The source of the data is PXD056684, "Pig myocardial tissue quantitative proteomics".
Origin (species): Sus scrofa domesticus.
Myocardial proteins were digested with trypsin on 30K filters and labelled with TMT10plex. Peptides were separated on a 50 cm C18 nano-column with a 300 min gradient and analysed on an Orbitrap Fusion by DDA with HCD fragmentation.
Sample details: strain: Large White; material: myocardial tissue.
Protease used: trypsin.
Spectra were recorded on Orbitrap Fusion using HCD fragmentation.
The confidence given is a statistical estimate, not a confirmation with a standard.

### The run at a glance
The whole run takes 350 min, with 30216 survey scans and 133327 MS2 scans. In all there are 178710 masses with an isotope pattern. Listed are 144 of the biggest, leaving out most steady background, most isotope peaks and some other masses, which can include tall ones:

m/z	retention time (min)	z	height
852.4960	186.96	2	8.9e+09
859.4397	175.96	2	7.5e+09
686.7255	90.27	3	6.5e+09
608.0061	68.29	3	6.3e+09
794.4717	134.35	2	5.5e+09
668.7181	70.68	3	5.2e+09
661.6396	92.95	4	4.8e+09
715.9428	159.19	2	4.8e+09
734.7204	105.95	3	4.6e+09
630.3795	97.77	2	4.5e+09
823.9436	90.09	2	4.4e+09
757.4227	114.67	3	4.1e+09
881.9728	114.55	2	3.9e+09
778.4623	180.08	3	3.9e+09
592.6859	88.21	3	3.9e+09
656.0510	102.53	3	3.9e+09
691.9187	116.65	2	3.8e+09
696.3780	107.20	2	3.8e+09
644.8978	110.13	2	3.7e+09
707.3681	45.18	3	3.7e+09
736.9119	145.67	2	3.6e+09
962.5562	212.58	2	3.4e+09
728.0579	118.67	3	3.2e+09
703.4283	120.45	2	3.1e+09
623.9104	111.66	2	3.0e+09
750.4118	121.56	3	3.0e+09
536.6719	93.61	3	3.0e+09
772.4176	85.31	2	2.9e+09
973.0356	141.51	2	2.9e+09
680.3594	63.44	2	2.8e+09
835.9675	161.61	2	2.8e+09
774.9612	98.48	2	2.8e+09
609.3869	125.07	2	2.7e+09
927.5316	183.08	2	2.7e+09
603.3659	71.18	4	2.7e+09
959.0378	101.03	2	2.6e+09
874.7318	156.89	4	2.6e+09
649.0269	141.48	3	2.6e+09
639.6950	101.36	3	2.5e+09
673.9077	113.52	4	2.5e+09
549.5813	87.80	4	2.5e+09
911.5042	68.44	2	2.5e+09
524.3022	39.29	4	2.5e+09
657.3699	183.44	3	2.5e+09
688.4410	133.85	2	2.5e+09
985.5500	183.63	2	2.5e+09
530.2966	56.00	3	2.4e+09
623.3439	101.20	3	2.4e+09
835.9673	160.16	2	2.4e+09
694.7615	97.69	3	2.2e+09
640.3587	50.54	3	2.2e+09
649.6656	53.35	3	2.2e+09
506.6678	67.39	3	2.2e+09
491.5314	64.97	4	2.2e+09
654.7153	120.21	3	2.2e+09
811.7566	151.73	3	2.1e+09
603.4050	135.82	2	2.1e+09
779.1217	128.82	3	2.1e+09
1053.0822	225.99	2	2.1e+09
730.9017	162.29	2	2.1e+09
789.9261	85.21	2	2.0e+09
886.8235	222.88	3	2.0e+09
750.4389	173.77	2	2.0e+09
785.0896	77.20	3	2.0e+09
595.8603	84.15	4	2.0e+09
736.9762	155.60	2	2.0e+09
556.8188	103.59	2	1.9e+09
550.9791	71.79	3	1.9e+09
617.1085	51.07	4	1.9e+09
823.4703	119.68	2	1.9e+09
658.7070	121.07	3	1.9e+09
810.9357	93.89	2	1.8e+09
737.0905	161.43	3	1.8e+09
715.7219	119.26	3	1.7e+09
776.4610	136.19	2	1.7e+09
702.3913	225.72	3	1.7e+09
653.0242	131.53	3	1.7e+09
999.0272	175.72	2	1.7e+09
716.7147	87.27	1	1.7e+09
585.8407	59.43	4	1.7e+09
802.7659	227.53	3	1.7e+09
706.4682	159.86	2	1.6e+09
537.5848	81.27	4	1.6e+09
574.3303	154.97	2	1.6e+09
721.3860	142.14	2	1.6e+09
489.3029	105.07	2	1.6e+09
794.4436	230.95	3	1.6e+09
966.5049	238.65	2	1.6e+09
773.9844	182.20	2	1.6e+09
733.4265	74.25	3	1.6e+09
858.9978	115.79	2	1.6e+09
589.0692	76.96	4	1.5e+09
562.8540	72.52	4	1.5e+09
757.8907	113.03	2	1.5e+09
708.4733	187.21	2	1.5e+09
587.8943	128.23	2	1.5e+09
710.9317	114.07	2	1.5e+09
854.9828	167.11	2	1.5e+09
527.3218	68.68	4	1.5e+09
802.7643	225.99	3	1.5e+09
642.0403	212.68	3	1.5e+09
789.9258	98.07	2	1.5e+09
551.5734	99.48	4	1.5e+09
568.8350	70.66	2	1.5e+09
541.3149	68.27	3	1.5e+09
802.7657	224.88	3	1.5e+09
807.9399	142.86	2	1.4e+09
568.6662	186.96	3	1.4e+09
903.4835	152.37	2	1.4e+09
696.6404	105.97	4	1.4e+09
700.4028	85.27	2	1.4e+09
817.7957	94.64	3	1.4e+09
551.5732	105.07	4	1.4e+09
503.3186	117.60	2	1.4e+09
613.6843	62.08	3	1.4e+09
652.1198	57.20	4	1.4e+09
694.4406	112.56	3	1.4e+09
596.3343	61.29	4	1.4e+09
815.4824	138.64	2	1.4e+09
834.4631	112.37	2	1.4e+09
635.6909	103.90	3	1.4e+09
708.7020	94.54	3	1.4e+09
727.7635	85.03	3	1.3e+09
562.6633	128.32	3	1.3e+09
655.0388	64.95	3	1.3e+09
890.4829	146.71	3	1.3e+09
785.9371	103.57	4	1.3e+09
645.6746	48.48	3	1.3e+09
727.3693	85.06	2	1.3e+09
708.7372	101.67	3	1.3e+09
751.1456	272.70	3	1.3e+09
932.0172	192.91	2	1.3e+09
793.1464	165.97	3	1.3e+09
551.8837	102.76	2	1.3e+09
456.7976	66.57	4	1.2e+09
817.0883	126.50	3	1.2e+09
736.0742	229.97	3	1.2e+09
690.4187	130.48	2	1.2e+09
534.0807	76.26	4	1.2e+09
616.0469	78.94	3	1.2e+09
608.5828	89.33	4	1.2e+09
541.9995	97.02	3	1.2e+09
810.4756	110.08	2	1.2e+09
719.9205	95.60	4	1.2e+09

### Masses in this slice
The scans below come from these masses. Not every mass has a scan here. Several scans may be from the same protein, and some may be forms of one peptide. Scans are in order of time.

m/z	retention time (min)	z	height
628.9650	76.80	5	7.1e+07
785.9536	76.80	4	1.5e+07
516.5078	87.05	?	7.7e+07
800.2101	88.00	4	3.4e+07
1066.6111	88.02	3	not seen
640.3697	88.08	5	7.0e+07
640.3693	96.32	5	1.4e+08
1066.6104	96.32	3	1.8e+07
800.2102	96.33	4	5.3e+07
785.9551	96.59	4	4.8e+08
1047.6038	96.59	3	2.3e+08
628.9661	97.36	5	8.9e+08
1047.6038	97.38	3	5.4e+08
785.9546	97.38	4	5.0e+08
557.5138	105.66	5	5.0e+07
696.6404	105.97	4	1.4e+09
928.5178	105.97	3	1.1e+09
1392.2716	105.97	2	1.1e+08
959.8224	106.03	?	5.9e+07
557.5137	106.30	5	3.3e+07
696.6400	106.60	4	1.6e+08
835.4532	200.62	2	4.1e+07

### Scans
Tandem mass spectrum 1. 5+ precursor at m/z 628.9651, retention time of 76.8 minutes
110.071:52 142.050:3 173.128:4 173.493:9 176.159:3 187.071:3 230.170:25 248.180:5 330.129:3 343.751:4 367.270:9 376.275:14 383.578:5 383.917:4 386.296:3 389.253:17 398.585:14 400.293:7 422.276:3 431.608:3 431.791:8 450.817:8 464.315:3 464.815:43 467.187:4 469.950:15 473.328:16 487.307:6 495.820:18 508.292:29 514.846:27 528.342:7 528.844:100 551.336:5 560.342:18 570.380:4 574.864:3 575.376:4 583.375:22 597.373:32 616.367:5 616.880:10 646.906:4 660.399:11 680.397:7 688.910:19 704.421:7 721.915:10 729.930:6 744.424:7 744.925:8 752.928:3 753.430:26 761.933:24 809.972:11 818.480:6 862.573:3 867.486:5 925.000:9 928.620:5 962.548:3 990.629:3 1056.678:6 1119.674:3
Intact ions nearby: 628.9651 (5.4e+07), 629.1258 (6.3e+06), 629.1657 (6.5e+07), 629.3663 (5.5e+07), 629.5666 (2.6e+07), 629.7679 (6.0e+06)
Best hit: [TMT6plex]-VK[TMT6plex]LEQHVDDLEGSLEQEK[TMT6plex]K[TMT6plex]
Assignment confidence: 99%
Runners-up: none in contention
Protein: Myosin-7 (MYH7, P79293)
Fragment matches: 110.071 immonium H, 187.071 int EG, 230.170 tag ion, 330.129 int VDD, 343.751 b2²⁺, 367.270 y2²⁺, 376.275 y1, 398.585 b6³⁺, 400.293 b3²⁺, 431.608 b7³⁺, 431.791 y3²⁺, 464.815 b4²⁺, 467.187 int HVDD, 469.950 b8³⁺, 487.307 y4-NH3²⁺, 495.820 y4²⁺, 508.292 b9³⁺, 528.844 b5²⁺, 551.336 y5-H2O²⁺, 560.342 y5²⁺, 597.373 b6²⁺, 616.880 y6²⁺, 646.906 b7²⁺, 660.399 y7²⁺, 680.397 y8-NH3²⁺, 688.910 y8²⁺, 704.421 b8²⁺, 744.424 y9-H2O²⁺, 744.925 y9-NH3²⁺, 752.928 b9-H2O²⁺, 753.430 y9²⁺, 761.933 b9²⁺, 809.972 y10²⁺, 818.480 b10²⁺, 862.573 y3, 867.486 y11²⁺, 925.000 y12²⁺, 928.620 b4, 990.629 y4, 1056.678 b5, 1119.674 y5

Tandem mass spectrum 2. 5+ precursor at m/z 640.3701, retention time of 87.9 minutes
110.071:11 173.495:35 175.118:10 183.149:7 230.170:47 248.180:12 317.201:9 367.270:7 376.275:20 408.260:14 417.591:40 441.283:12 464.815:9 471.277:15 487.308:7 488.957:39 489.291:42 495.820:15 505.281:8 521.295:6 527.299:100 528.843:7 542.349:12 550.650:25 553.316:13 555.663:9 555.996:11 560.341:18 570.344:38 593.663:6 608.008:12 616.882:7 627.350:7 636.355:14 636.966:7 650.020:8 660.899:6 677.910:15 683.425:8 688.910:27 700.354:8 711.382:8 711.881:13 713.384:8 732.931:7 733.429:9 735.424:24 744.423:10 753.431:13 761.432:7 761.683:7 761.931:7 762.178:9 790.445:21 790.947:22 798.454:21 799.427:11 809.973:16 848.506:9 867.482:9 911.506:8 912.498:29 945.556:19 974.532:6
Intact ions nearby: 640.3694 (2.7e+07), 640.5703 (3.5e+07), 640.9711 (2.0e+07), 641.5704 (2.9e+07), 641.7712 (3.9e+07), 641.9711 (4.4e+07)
Relative to scan 1, the neutral mass is about 57.02 Da heavier. Recurring here: scan 1's y2²⁺, y4²⁺, y5²⁺, y6²⁺, y8²⁺, y9²⁺, y10²⁺ and y11²⁺. Moved by the same mass, divided by the ion's charge: that scan's b6³⁺ to 417.591, b8²⁺ to 732.931, b8³⁺ to 488.957, b9²⁺ to 790.445, b9³⁺ to 527.299.
Best hit: [TMT6plex]-VK[TMT6plex]LEQH[Carbamidomethyl]VDDLEGSLEQEK[TMT6plex]K[TMT6plex]
Assignment confidence: 90%
Runners-up: none in contention
Protein: Myosin-7 (MYH7, P79293)
Fragment matches: 110.071 immonium H, 230.170 tag ion, 367.270 y2²⁺, 376.275 y1, 417.591 b6³⁺, 464.815 b4²⁺, 487.308 y4-NH3²⁺, 488.957 b8³⁺, 489.291 b8³⁺+i, 495.820 y4²⁺, 527.299 b9³⁺, 528.843 b5²⁺, 560.341 y5²⁺, 608.008 b11³⁺, 616.882 y6²⁺, 636.966 precursor-NH3⁵⁺, 650.020 y13³⁺, 688.910 y8²⁺, 732.931 b8²⁺, 733.429 b8²⁺+i, 744.423 y9-H2O²⁺, 753.431 y9²⁺, 790.445 b9²⁺, 790.947 b9²⁺+i, 809.973 y10²⁺, 867.482 y11²⁺, 911.506 b11²⁺, 974.532 y13²⁺

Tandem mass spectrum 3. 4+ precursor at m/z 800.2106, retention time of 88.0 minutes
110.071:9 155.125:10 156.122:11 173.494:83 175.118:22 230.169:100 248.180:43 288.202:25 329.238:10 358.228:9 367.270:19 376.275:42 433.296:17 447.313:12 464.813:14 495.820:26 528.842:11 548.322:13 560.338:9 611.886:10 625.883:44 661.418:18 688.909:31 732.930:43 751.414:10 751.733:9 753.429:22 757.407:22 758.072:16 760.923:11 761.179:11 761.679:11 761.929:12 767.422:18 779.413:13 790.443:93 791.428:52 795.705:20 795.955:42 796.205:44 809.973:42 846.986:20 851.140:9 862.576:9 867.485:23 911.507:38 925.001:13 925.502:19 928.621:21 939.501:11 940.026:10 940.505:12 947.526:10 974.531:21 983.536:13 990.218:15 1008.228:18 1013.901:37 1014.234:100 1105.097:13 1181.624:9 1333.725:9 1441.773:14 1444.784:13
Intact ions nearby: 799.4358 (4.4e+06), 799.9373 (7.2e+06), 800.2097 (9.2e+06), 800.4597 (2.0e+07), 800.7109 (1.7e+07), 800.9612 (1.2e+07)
Same neutral mass as scan 2, at another charge and at about the same time. The peaks in common include scan 2's y2²⁺, y4²⁺, y5²⁺, y8²⁺, y9²⁺, y10²⁺, y11²⁺ and y13²⁺.
Best hit: [TMT6plex]-VK[TMT6plex]LEQH[Carbamidomethyl]VDDLEGSLEQEK[TMT6plex]K[TMT6plex]
Assignment confidence: 90%
Runners-up: none in contention
Protein: Myosin-7 (MYH7, P79293)
Fragment matches: 110.071 immonium H, 230.169 tag ion, 329.238 b1, 367.270 y2²⁺, 376.275 y1, 464.813 b4²⁺, 495.820 y4²⁺, 528.842 b5²⁺, 560.338 y5²⁺, 625.883 b6²⁺, 688.909 y8²⁺, 732.930 b8²⁺, 753.429 y9²⁺, 757.407 y15³⁺, 779.413 b16³⁺, 790.443 b9²⁺, 795.705 precursor-H2O⁴⁺, 795.955 precursor-NH3⁴⁺, 796.205 precursor-NH3⁴⁺+i, 809.973 y10²⁺, 846.986 b10²⁺, 862.576 y3, 867.485 y11²⁺, 911.507 b11²⁺, 925.001 y12²⁺, 925.502 y12²⁺+i, 928.621 b4, 940.026 b12²⁺, 974.531 y13²⁺, 983.536 b13²⁺

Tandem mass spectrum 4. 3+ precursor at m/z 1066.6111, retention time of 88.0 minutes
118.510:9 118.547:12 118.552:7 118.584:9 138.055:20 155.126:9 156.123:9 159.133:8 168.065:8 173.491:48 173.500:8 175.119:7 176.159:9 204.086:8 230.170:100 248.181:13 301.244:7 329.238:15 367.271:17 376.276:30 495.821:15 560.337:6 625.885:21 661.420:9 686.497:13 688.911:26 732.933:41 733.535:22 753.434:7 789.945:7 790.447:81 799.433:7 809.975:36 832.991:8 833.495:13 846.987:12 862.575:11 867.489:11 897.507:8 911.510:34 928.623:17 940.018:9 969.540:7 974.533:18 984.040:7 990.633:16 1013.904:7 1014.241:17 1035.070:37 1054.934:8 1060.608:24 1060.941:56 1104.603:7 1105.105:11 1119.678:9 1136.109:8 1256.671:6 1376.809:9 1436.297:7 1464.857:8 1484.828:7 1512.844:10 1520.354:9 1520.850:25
Same neutral mass as scan 3, at another charge and at about the same time. The peaks in common include scan 3's y3, y4²⁺, y5²⁺, y8²⁺, y9²⁺, y10²⁺, y11²⁺ and y13²⁺.
Best hit: [TMT6plex]-VK[TMT6plex]LEQH[Carbamidomethyl]VDDLEGSLEQEK[TMT6plex]K[TMT6plex]
Assignment confidence: 75%
Runners-up: none in contention
Protein: Myosin-7 (MYH7, P79293), if the peptide is right
Fragment matches: 230.170 tag ion, 301.244 a1, 329.238 b1, 367.271 y2²⁺, 376.276 y1, 495.821 y4²⁺, 560.337 y5²⁺, 625.885 b6²⁺, 686.497 b2, 688.911 y8²⁺, 732.933 b8²⁺, 733.535 y2, 753.434 y9²⁺, 790.447 b9²⁺, 809.975 y10²⁺, 846.987 b10²⁺, 862.575 y3, 867.489 y11²⁺, 911.510 b11²⁺, 928.623 b4, 940.018 b12²⁺, 974.533 y13²⁺, 990.633 y4, 1060.608 precursor-H2O³⁺, 1060.941 precursor-NH3³⁺, 1104.603 b15²⁺, 1105.105 b15²⁺+i, 1119.678 y5, 1256.671 y17²⁺, 1376.809 y8, 1464.857 b8

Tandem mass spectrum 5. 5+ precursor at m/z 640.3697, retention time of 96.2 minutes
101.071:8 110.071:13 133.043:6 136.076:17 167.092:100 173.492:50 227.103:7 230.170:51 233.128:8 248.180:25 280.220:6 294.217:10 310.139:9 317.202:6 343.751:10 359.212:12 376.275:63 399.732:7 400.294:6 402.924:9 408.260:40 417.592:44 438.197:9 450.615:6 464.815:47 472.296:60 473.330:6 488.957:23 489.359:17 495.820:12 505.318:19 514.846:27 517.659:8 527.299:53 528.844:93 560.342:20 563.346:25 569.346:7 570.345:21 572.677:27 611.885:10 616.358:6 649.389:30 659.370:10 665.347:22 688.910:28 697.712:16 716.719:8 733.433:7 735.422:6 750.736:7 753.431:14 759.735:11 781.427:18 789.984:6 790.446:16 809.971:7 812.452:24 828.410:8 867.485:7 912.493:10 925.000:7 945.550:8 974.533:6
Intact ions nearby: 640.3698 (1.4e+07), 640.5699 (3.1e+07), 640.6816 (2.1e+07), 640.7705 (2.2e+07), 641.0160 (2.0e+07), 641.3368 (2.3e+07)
The same neutral mass as scan 3, at another charge, but 8 min later. Shared peaks include scan 3's y4²⁺, y5²⁺, y8²⁺, y9²⁺, y10²⁺, y11²⁺, y12²⁺ and y13²⁺.
Best hit: [TMT6plex]-VK[TMT6plex]LEQH[Carbamidomethyl]VDDLEGSLEQEK[TMT6plex]K[TMT6plex]
Assignment confidence: 85%
Runners-up: none in contention
Protein: Myosin-7 (MYH7, P79293)
Fragment matches: 101.071 immonium Q, 110.071 immonium H, 230.170 tag ion, 343.751 b2²⁺, 376.275 y1, 400.294 b3²⁺, 417.592 b6³⁺, 450.615 b7³⁺, 464.815 b4²⁺, 488.957 b8³⁺, 495.820 y4²⁺, 527.299 b9³⁺, 528.844 b5²⁺, 560.342 y5²⁺, 688.910 y8²⁺, 753.431 y9²⁺, 790.446 b9²⁺, 809.971 y10²⁺, 867.485 y11²⁺, 925.000 y12²⁺, 974.533 y13²⁺

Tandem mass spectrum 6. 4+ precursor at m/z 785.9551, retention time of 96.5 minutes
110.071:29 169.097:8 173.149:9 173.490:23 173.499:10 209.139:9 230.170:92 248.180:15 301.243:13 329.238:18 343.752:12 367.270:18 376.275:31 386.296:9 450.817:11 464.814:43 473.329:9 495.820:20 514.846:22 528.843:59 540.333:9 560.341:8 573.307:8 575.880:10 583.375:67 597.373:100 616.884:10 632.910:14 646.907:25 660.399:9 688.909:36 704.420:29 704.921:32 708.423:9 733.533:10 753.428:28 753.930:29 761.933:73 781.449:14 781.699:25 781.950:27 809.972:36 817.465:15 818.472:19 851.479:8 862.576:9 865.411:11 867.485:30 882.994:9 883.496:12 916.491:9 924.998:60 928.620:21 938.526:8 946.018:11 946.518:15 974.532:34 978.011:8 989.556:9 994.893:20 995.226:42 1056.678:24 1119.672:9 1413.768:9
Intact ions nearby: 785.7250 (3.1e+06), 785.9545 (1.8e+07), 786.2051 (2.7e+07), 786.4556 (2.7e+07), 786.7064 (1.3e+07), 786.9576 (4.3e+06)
Same neutral mass as scan 1, in a different charge state, but 20 min later. Shared peaks include that scan's y5²⁺, y6²⁺, y7²⁺, y8²⁺, y9²⁺, y10²⁺, y11²⁺ and y12²⁺.
Best hit: [TMT6plex]-VK[TMT6plex]LEQHVDDLEGSLEQEK[TMT6plex]K[TMT6plex]
Assignment confidence: 99%
Runners-up: none in contention
Protein: Myosin-7 (MYH7, P79293)
Fragment matches: 110.071 immonium H, 230.170 tag ion, 301.243 a1, 329.238 b1, 343.752 b2²⁺, 367.270 y2²⁺, 376.275 y1, 464.814 b4²⁺, 495.820 y4²⁺, 528.843 b5²⁺, 560.341 y5²⁺, 597.373 b6²⁺, 616.884 y6²⁺, 646.907 b7²⁺, 660.399 y7²⁺, 688.909 y8²⁺, 704.420 b8²⁺, 704.921 b8²⁺+i, 733.533 y2, 753.428 y9²⁺, 753.930 y9²⁺+i, 761.933 b9²⁺, 781.449 precursor-H2O⁴⁺, 781.699 precursor-NH3⁴⁺, 781.950 precursor-NH3⁴⁺+i, 809.972 y10²⁺, 818.472 b10²⁺, 862.576 y3, 867.485 y11²⁺, 882.994 b11²⁺, 883.496 b11²⁺+i, 916.491 y12-NH3²⁺, 924.998 y12²⁺, 928.620 b4, 946.018 b13-H2O²⁺, 946.518 b13-NH3²⁺, 974.532 y13²⁺, 1056.678 b5, 1119.672 y5

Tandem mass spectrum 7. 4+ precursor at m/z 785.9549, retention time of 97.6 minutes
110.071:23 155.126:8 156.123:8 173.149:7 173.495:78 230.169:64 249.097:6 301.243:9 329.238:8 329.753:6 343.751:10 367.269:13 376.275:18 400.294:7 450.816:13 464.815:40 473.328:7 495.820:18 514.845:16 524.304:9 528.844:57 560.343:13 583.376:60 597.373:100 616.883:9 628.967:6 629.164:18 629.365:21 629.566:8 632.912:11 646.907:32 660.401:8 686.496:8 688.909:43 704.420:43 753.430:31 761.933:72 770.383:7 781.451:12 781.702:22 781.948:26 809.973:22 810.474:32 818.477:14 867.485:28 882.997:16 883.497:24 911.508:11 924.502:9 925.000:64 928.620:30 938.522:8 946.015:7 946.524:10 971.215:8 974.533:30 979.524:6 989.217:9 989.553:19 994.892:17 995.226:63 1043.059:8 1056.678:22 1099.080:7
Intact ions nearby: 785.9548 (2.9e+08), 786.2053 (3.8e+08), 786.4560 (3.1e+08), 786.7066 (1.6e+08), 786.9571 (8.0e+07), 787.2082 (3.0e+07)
Same precursor as scan 6. The peaks in common include that scan's y6²⁺, y7²⁺, y8²⁺, y9²⁺, y10²⁺, y11²⁺, y12²⁺ and y13²⁺.
Best hit: [TMT6plex]-VK[TMT6plex]LEQHVDDLEGSLEQEK[TMT6plex]K[TMT6plex]
Assignment confidence: 99%
Runners-up: none in contention
Protein: Myosin-7 (MYH7, P79293)
Fragment matches: 110.071 immonium H, 230.169 tag ion, 301.243 a1, 329.238 b1, 343.751 b2²⁺, 367.269 y2²⁺, 376.275 y1, 400.294 b3²⁺, 464.815 b4²⁺, 495.820 y4²⁺, 528.844 b5²⁺, 560.343 y5²⁺, 597.373 b6²⁺, 616.883 y6²⁺, 646.907 b7²⁺, 660.401 y7²⁺, 686.496 b2, 688.909 y8²⁺, 704.420 b8²⁺, 753.430 y9²⁺, 761.933 b9²⁺, 781.451 precursor-H2O⁴⁺, 781.702 precursor-NH3⁴⁺, 781.948 precursor-NH3⁴⁺+i, 809.973 y10²⁺, 810.474 y10²⁺+i, 818.477 b10²⁺, 867.485 y11²⁺, 882.997 b11²⁺, 883.497 b11²⁺+i, 911.508 b12²⁺, 925.000 y12²⁺, 928.620 b4, 946.015 b13-H2O²⁺, 946.524 b13-H2O²⁺+i, 974.533 y13²⁺, 1043.059 y14²⁺, 1056.678 b5

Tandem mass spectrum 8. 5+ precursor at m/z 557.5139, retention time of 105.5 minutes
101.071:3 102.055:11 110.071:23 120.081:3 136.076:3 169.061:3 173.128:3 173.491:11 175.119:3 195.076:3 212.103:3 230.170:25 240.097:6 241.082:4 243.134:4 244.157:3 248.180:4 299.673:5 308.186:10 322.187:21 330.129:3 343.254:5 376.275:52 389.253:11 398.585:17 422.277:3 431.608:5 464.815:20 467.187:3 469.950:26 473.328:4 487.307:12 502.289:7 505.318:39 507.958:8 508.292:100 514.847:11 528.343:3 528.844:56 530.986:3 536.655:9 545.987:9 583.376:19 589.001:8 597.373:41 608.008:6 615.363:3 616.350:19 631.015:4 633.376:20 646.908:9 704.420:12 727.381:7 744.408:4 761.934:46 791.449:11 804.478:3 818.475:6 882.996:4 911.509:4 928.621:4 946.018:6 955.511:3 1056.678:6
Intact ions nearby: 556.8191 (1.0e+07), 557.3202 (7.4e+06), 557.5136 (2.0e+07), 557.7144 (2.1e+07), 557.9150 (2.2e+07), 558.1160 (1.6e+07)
Compared with scan 1, the neutral mass is about 357.26 Da lighter. The peaks in common include that scan's b7²⁺, b7³⁺, b8²⁺, b8³⁺, b9²⁺, b9³⁺, b10²⁺ and y1. Shifted by that mass: scan 1's y3 to 505.318 (y2 here), y4 to 633.376 (y3 here).
Best hit: [TMT6plex]-VK[TMT6plex]LEQHVDDLEGSLEQEK[TMT6plex]
Assignment confidence: 99%
Runners-up: none in contention
Protein: Myosin-7 (MYH7, P79293)
Fragment matches: 101.071 immonium Q, 102.055 immonium E, 110.071 immonium H, 230.170 tag ion, 243.134 int LE, 244.157 y2-H2O²⁺, 308.186 y3-H2O²⁺, 330.129 int VDD, 376.275 y1, 398.585 b6³⁺, 431.608 b7³⁺, 464.815 b4²⁺, 467.187 int HVDD, 469.950 b8³⁺, 487.307 y2-H2O, 505.318 y2, 508.292 b9³⁺, 528.844 b5²⁺, 545.987 b10³⁺, 589.001 b11³⁺, 597.373 b6²⁺, 608.008 b12³⁺, 615.363 y3-H2O, 616.350 y3-NH3, 633.376 y3, 646.908 b7²⁺, 704.420 b8²⁺, 744.408 y4-H2O, 761.934 b9²⁺, 818.475 b10²⁺, 882.996 b11²⁺, 911.509 b12²⁺, 928.621 b4, 946.018 b13-H2O²⁺, 1056.678 b5

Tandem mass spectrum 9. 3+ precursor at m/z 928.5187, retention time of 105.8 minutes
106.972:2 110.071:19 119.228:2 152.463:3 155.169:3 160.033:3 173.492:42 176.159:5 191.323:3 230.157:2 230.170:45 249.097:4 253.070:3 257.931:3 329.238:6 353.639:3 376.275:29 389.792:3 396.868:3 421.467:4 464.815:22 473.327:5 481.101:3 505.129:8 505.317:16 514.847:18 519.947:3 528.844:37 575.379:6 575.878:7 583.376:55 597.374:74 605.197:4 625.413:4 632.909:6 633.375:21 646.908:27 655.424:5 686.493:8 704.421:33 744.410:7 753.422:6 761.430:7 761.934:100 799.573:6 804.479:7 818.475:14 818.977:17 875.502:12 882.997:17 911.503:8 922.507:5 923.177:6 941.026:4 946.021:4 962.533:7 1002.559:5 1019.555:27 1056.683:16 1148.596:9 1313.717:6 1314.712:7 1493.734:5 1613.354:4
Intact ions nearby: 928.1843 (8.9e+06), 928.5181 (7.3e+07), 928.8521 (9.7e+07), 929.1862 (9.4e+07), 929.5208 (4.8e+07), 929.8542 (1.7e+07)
Same neutral mass as scan 8, in a different charge state and at about the same time. The peaks in common include scan 8's b8²⁺, b9²⁺, b10²⁺, b11²⁺, b12²⁺, y1, y2 and y3.
Best hit: [TMT6plex]-VK[TMT6plex]LEQHVDDLEGSLEQEK[TMT6plex]
Assignment confidence: 99%
Runners-up: none in contention
Protein: Myosin-7 (MYH7, P79293)
Fragment matches: 110.071 immonium H, 230.170 tag ion, 329.238 b1, 376.275 y1, 464.815 b4²⁺, 505.317 y2, 528.844 b5²⁺, 597.374 b6²⁺, 633.375 y3, 646.908 b7²⁺, 686.493 b2, 704.421 b8²⁺, 744.410 y4-H2O, 753.422 b9-NH3²⁺, 761.934 b9²⁺, 799.573 b3, 818.475 b10²⁺, 818.977 b10²⁺+i, 875.502 y5, 882.997 b11²⁺, 911.503 b12²⁺, 922.507 precursor-H2O³⁺, 946.021 b13-H2O²⁺, 962.533 y6, 1002.559 b14-H2O²⁺, 1019.555 y7, 1056.683 b5, 1148.596 y8

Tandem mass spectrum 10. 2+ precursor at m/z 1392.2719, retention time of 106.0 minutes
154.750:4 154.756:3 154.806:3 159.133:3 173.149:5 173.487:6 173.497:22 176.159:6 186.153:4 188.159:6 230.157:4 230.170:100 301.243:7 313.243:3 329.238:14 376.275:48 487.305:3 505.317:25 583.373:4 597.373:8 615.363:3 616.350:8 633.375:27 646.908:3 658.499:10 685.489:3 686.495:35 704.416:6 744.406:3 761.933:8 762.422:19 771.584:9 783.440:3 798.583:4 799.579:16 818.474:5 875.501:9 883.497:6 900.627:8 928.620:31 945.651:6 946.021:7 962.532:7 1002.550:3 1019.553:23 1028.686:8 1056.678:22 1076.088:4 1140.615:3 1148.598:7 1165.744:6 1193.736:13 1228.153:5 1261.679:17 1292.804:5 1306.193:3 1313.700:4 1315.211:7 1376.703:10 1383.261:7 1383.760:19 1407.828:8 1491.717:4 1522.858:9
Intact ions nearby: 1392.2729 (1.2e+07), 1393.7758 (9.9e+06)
The same neutral mass as scan 8, at another charge. The peaks in common include scan 8's b4, b5, b9²⁺, b10²⁺, y1, y2 and y3.
Best hit: [TMT6plex]-VK[TMT6plex]LEQHVDDLEGSLEQEK[TMT6plex]
Assignment confidence: 99%
Runners-up: none in contention
Protein: Myosin-7 (MYH7, P79293)
Fragment matches: 230.170 tag ion, 301.243 a1, 329.238 b1, 376.275 y1, 487.305 y2-H2O, 505.317 y2, 615.363 y3-H2O, 616.350 y3-NH3, 633.375 y3, 658.499 a2, 686.495 b2, 744.406 y4-H2O, 761.933 b9²⁺, 762.422 y4, 771.584 a3, 799.579 b3, 818.474 b10²⁺, 875.501 y5, 900.627 a4, 928.620 b4, 946.021 b13-H2O²⁺, 962.532 y6, 1019.553 y7, 1028.686 a5, 1056.678 b5, 1076.088 b15²⁺, 1148.598 y8, 1165.744 a6, 1193.736 b6, 1228.153 y17²⁺, 1261.679 y9, 1292.804 b7, 1376.703 y10, 1383.261 precursor-H2O²⁺, 1383.760 precursor-NH3²⁺, 1407.828 b8, 1522.858 b9

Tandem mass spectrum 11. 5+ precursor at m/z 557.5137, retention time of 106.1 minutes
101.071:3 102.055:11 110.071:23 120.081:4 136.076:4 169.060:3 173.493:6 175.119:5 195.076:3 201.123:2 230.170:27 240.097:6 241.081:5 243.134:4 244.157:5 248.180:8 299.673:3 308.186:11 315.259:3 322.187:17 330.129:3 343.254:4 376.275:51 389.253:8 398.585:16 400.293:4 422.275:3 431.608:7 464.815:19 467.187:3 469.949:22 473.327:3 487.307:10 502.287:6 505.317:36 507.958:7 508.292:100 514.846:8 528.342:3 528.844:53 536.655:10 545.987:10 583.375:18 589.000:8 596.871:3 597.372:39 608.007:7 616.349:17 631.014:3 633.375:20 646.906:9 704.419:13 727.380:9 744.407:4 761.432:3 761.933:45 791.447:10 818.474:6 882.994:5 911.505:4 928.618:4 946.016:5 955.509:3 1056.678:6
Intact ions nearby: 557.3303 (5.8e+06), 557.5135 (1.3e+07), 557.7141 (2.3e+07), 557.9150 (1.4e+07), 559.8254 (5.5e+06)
The same precursor as scan 8. Shared peaks include scan 8's b10³⁺, b11²⁺, b11³⁺, b12²⁺, b12³⁺, y1, y2 and y3.
Best hit: [TMT6plex]-VK[TMT6plex]LEQHVDDLEGSLEQEK[TMT6plex]
Assignment confidence: 99%
Runners-up: none in contention
Protein: Myosin-7 (MYH7, P79293)
Fragment matches: 101.071 immonium Q, 102.055 immonium E, 110.071 immonium H, 201.123 int SL, 230.170 tag ion, 243.134 int LE, 244.157 y2-H2O²⁺, 308.186 y3-H2O²⁺, 330.129 int VDD, 376.275 y1, 398.585 b6³⁺, 400.293 b3²⁺, 431.608 b7³⁺, 464.815 b4²⁺, 467.187 int HVDD, 469.949 b8³⁺, 487.307 y2-H2O, 505.317 y2, 508.292 b9³⁺, 528.844 b5²⁺, 545.987 b10³⁺, 589.000 b11³⁺, 597.372 b6²⁺, 608.007 b12³⁺, 616.349 y3-NH3, 633.375 y3, 646.906 b7²⁺, 704.419 b8²⁺, 744.407 y4-H2O, 761.933 b9²⁺, 818.474 b10²⁺, 882.994 b11²⁺, 911.505 b12²⁺, 928.618 b4, 946.016 b13-H2O²⁺, 1056.678 b5

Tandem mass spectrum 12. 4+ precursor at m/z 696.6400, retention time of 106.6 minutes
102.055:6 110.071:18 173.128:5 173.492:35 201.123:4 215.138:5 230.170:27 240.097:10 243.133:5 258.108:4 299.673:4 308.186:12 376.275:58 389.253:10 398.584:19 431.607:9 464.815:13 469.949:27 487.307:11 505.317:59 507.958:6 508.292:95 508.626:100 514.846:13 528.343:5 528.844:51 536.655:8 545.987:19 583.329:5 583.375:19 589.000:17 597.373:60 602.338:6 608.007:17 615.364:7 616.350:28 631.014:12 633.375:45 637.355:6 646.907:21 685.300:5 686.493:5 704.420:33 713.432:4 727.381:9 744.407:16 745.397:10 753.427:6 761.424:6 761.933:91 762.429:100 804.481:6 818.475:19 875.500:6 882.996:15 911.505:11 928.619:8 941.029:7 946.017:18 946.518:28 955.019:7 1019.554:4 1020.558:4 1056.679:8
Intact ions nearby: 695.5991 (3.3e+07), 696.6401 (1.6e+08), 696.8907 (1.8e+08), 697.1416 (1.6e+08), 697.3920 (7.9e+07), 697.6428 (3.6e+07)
The same neutral mass as scan 11, at another charge and at about the same time. The peaks in common include that scan's b10³⁺, b11²⁺, b11³⁺, b12²⁺, b12³⁺, y1, y2 and y3.
Best hit: [TMT6plex]-VK[TMT6plex]LEQHVDDLEGSLEQEK[TMT6plex]
Assignment confidence: 99%
Runners-up: none in contention
Protein: Myosin-7 (MYH7, P79293)
Fragment matches: 102.055 immonium E, 110.071 immonium H, 173.128 int SL-CO, 201.123 int SL, 215.138 int LE-CO, 230.170 tag ion, 240.097 int EQ-H2O, 243.133 int LE, 258.108 int EQ, 308.186 y3-H2O²⁺, 376.275 y1, 398.584 b6³⁺, 431.607 b7³⁺, 464.815 b4²⁺, 469.949 b8³⁺, 487.307 y2-H2O, 505.317 y2, 508.292 b9³⁺, 508.626 b9³⁺+i, 528.844 b5²⁺, 545.987 b10³⁺, 589.000 b11³⁺, 597.373 b6²⁺, 608.007 b12³⁺, 615.364 y3-H2O, 616.350 y3-NH3, 633.375 y3, 646.907 b7²⁺, 686.493 b2, 704.420 b8²⁺, 744.407 y4-H2O, 745.397 y4-NH3, 753.427 b9-NH3²⁺, 761.933 b9²⁺, 762.429 b9²⁺+i, 818.475 b10²⁺, 875.500 y5, 882.996 b11²⁺, 911.505 b12²⁺, 928.619 b4, 946.017 b13-H2O²⁺, 946.518 b13-NH3²⁺, 955.019 b13²⁺, 1019.554 y7, 1020.558 y7+i, 1056.679 b5

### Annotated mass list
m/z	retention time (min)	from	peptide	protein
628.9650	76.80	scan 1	[TMT6plex]-VK[TMT6plex]LEQHVDDLEGSLEQEK[TMT6plex]K[TMT6plex]	MYH7
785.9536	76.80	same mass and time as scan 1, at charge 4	[TMT6plex]-VK[TMT6plex]LEQHVDDLEGSLEQEK[TMT6plex]K[TMT6plex]	MYH7
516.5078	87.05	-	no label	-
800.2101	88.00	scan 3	[TMT6plex]-VK[TMT6plex]LEQH[Carbamidomethyl]VDDLEGSLEQEK[TMT6plex]K[TMT6plex]	MYH7
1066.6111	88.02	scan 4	[TMT6plex]-VK[TMT6plex]LEQH[Carbamidomethyl]VDDLEGSLEQEK[TMT6plex]K[TMT6plex] (uncertain)	MYH7, if the peptide is right
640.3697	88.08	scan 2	[TMT6plex]-VK[TMT6plex]LEQH[Carbamidomethyl]VDDLEGSLEQEK[TMT6plex]K[TMT6plex]	MYH7
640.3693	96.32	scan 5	[TMT6plex]-VK[TMT6plex]LEQH[Carbamidomethyl]VDDLEGSLEQEK[TMT6plex]K[TMT6plex]	MYH7
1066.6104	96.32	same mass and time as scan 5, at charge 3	[TMT6plex]-VK[TMT6plex]LEQH[Carbamidomethyl]VDDLEGSLEQEK[TMT6plex]K[TMT6plex]	MYH7
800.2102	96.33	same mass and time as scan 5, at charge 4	[TMT6plex]-VK[TMT6plex]LEQH[Carbamidomethyl]VDDLEGSLEQEK[TMT6plex]K[TMT6plex]	MYH7
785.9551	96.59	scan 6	[TMT6plex]-VK[TMT6plex]LEQHVDDLEGSLEQEK[TMT6plex]K[TMT6plex]	MYH7
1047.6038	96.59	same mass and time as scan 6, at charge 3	[TMT6plex]-VK[TMT6plex]LEQHVDDLEGSLEQEK[TMT6plex]K[TMT6plex]	MYH7
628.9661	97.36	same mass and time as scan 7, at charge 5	[TMT6plex]-VK[TMT6plex]LEQHVDDLEGSLEQEK[TMT6plex]K[TMT6plex]	MYH7
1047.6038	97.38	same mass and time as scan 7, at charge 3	[TMT6plex]-VK[TMT6plex]LEQHVDDLEGSLEQEK[TMT6plex]K[TMT6plex]	MYH7
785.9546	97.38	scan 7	[TMT6plex]-VK[TMT6plex]LEQHVDDLEGSLEQEK[TMT6plex]K[TMT6plex]	MYH7
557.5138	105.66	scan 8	[TMT6plex]-VK[TMT6plex]LEQHVDDLEGSLEQEK[TMT6plex]	MYH7
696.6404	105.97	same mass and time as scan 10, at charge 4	[TMT6plex]-VK[TMT6plex]LEQHVDDLEGSLEQEK[TMT6plex]	MYH7
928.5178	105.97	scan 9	[TMT6plex]-VK[TMT6plex]LEQHVDDLEGSLEQEK[TMT6plex]	MYH7
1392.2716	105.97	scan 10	[TMT6plex]-VK[TMT6plex]LEQHVDDLEGSLEQEK[TMT6plex]	MYH7
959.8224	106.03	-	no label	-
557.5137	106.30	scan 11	[TMT6plex]-VK[TMT6plex]LEQHVDDLEGSLEQEK[TMT6plex]	MYH7
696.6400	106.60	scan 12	[TMT6plex]-VK[TMT6plex]LEQHVDDLEGSLEQEK[TMT6plex]	MYH7
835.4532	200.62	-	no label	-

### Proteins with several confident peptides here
- Scans 1, 2, 3, 5, 6, 7, 8, 9, 10, 11 and 12: 2 peptides of Myosin-7 (MYH7, P79293). These scans cover residues 1025-1043 of its 1935 residues. Scan 4 may belong here too.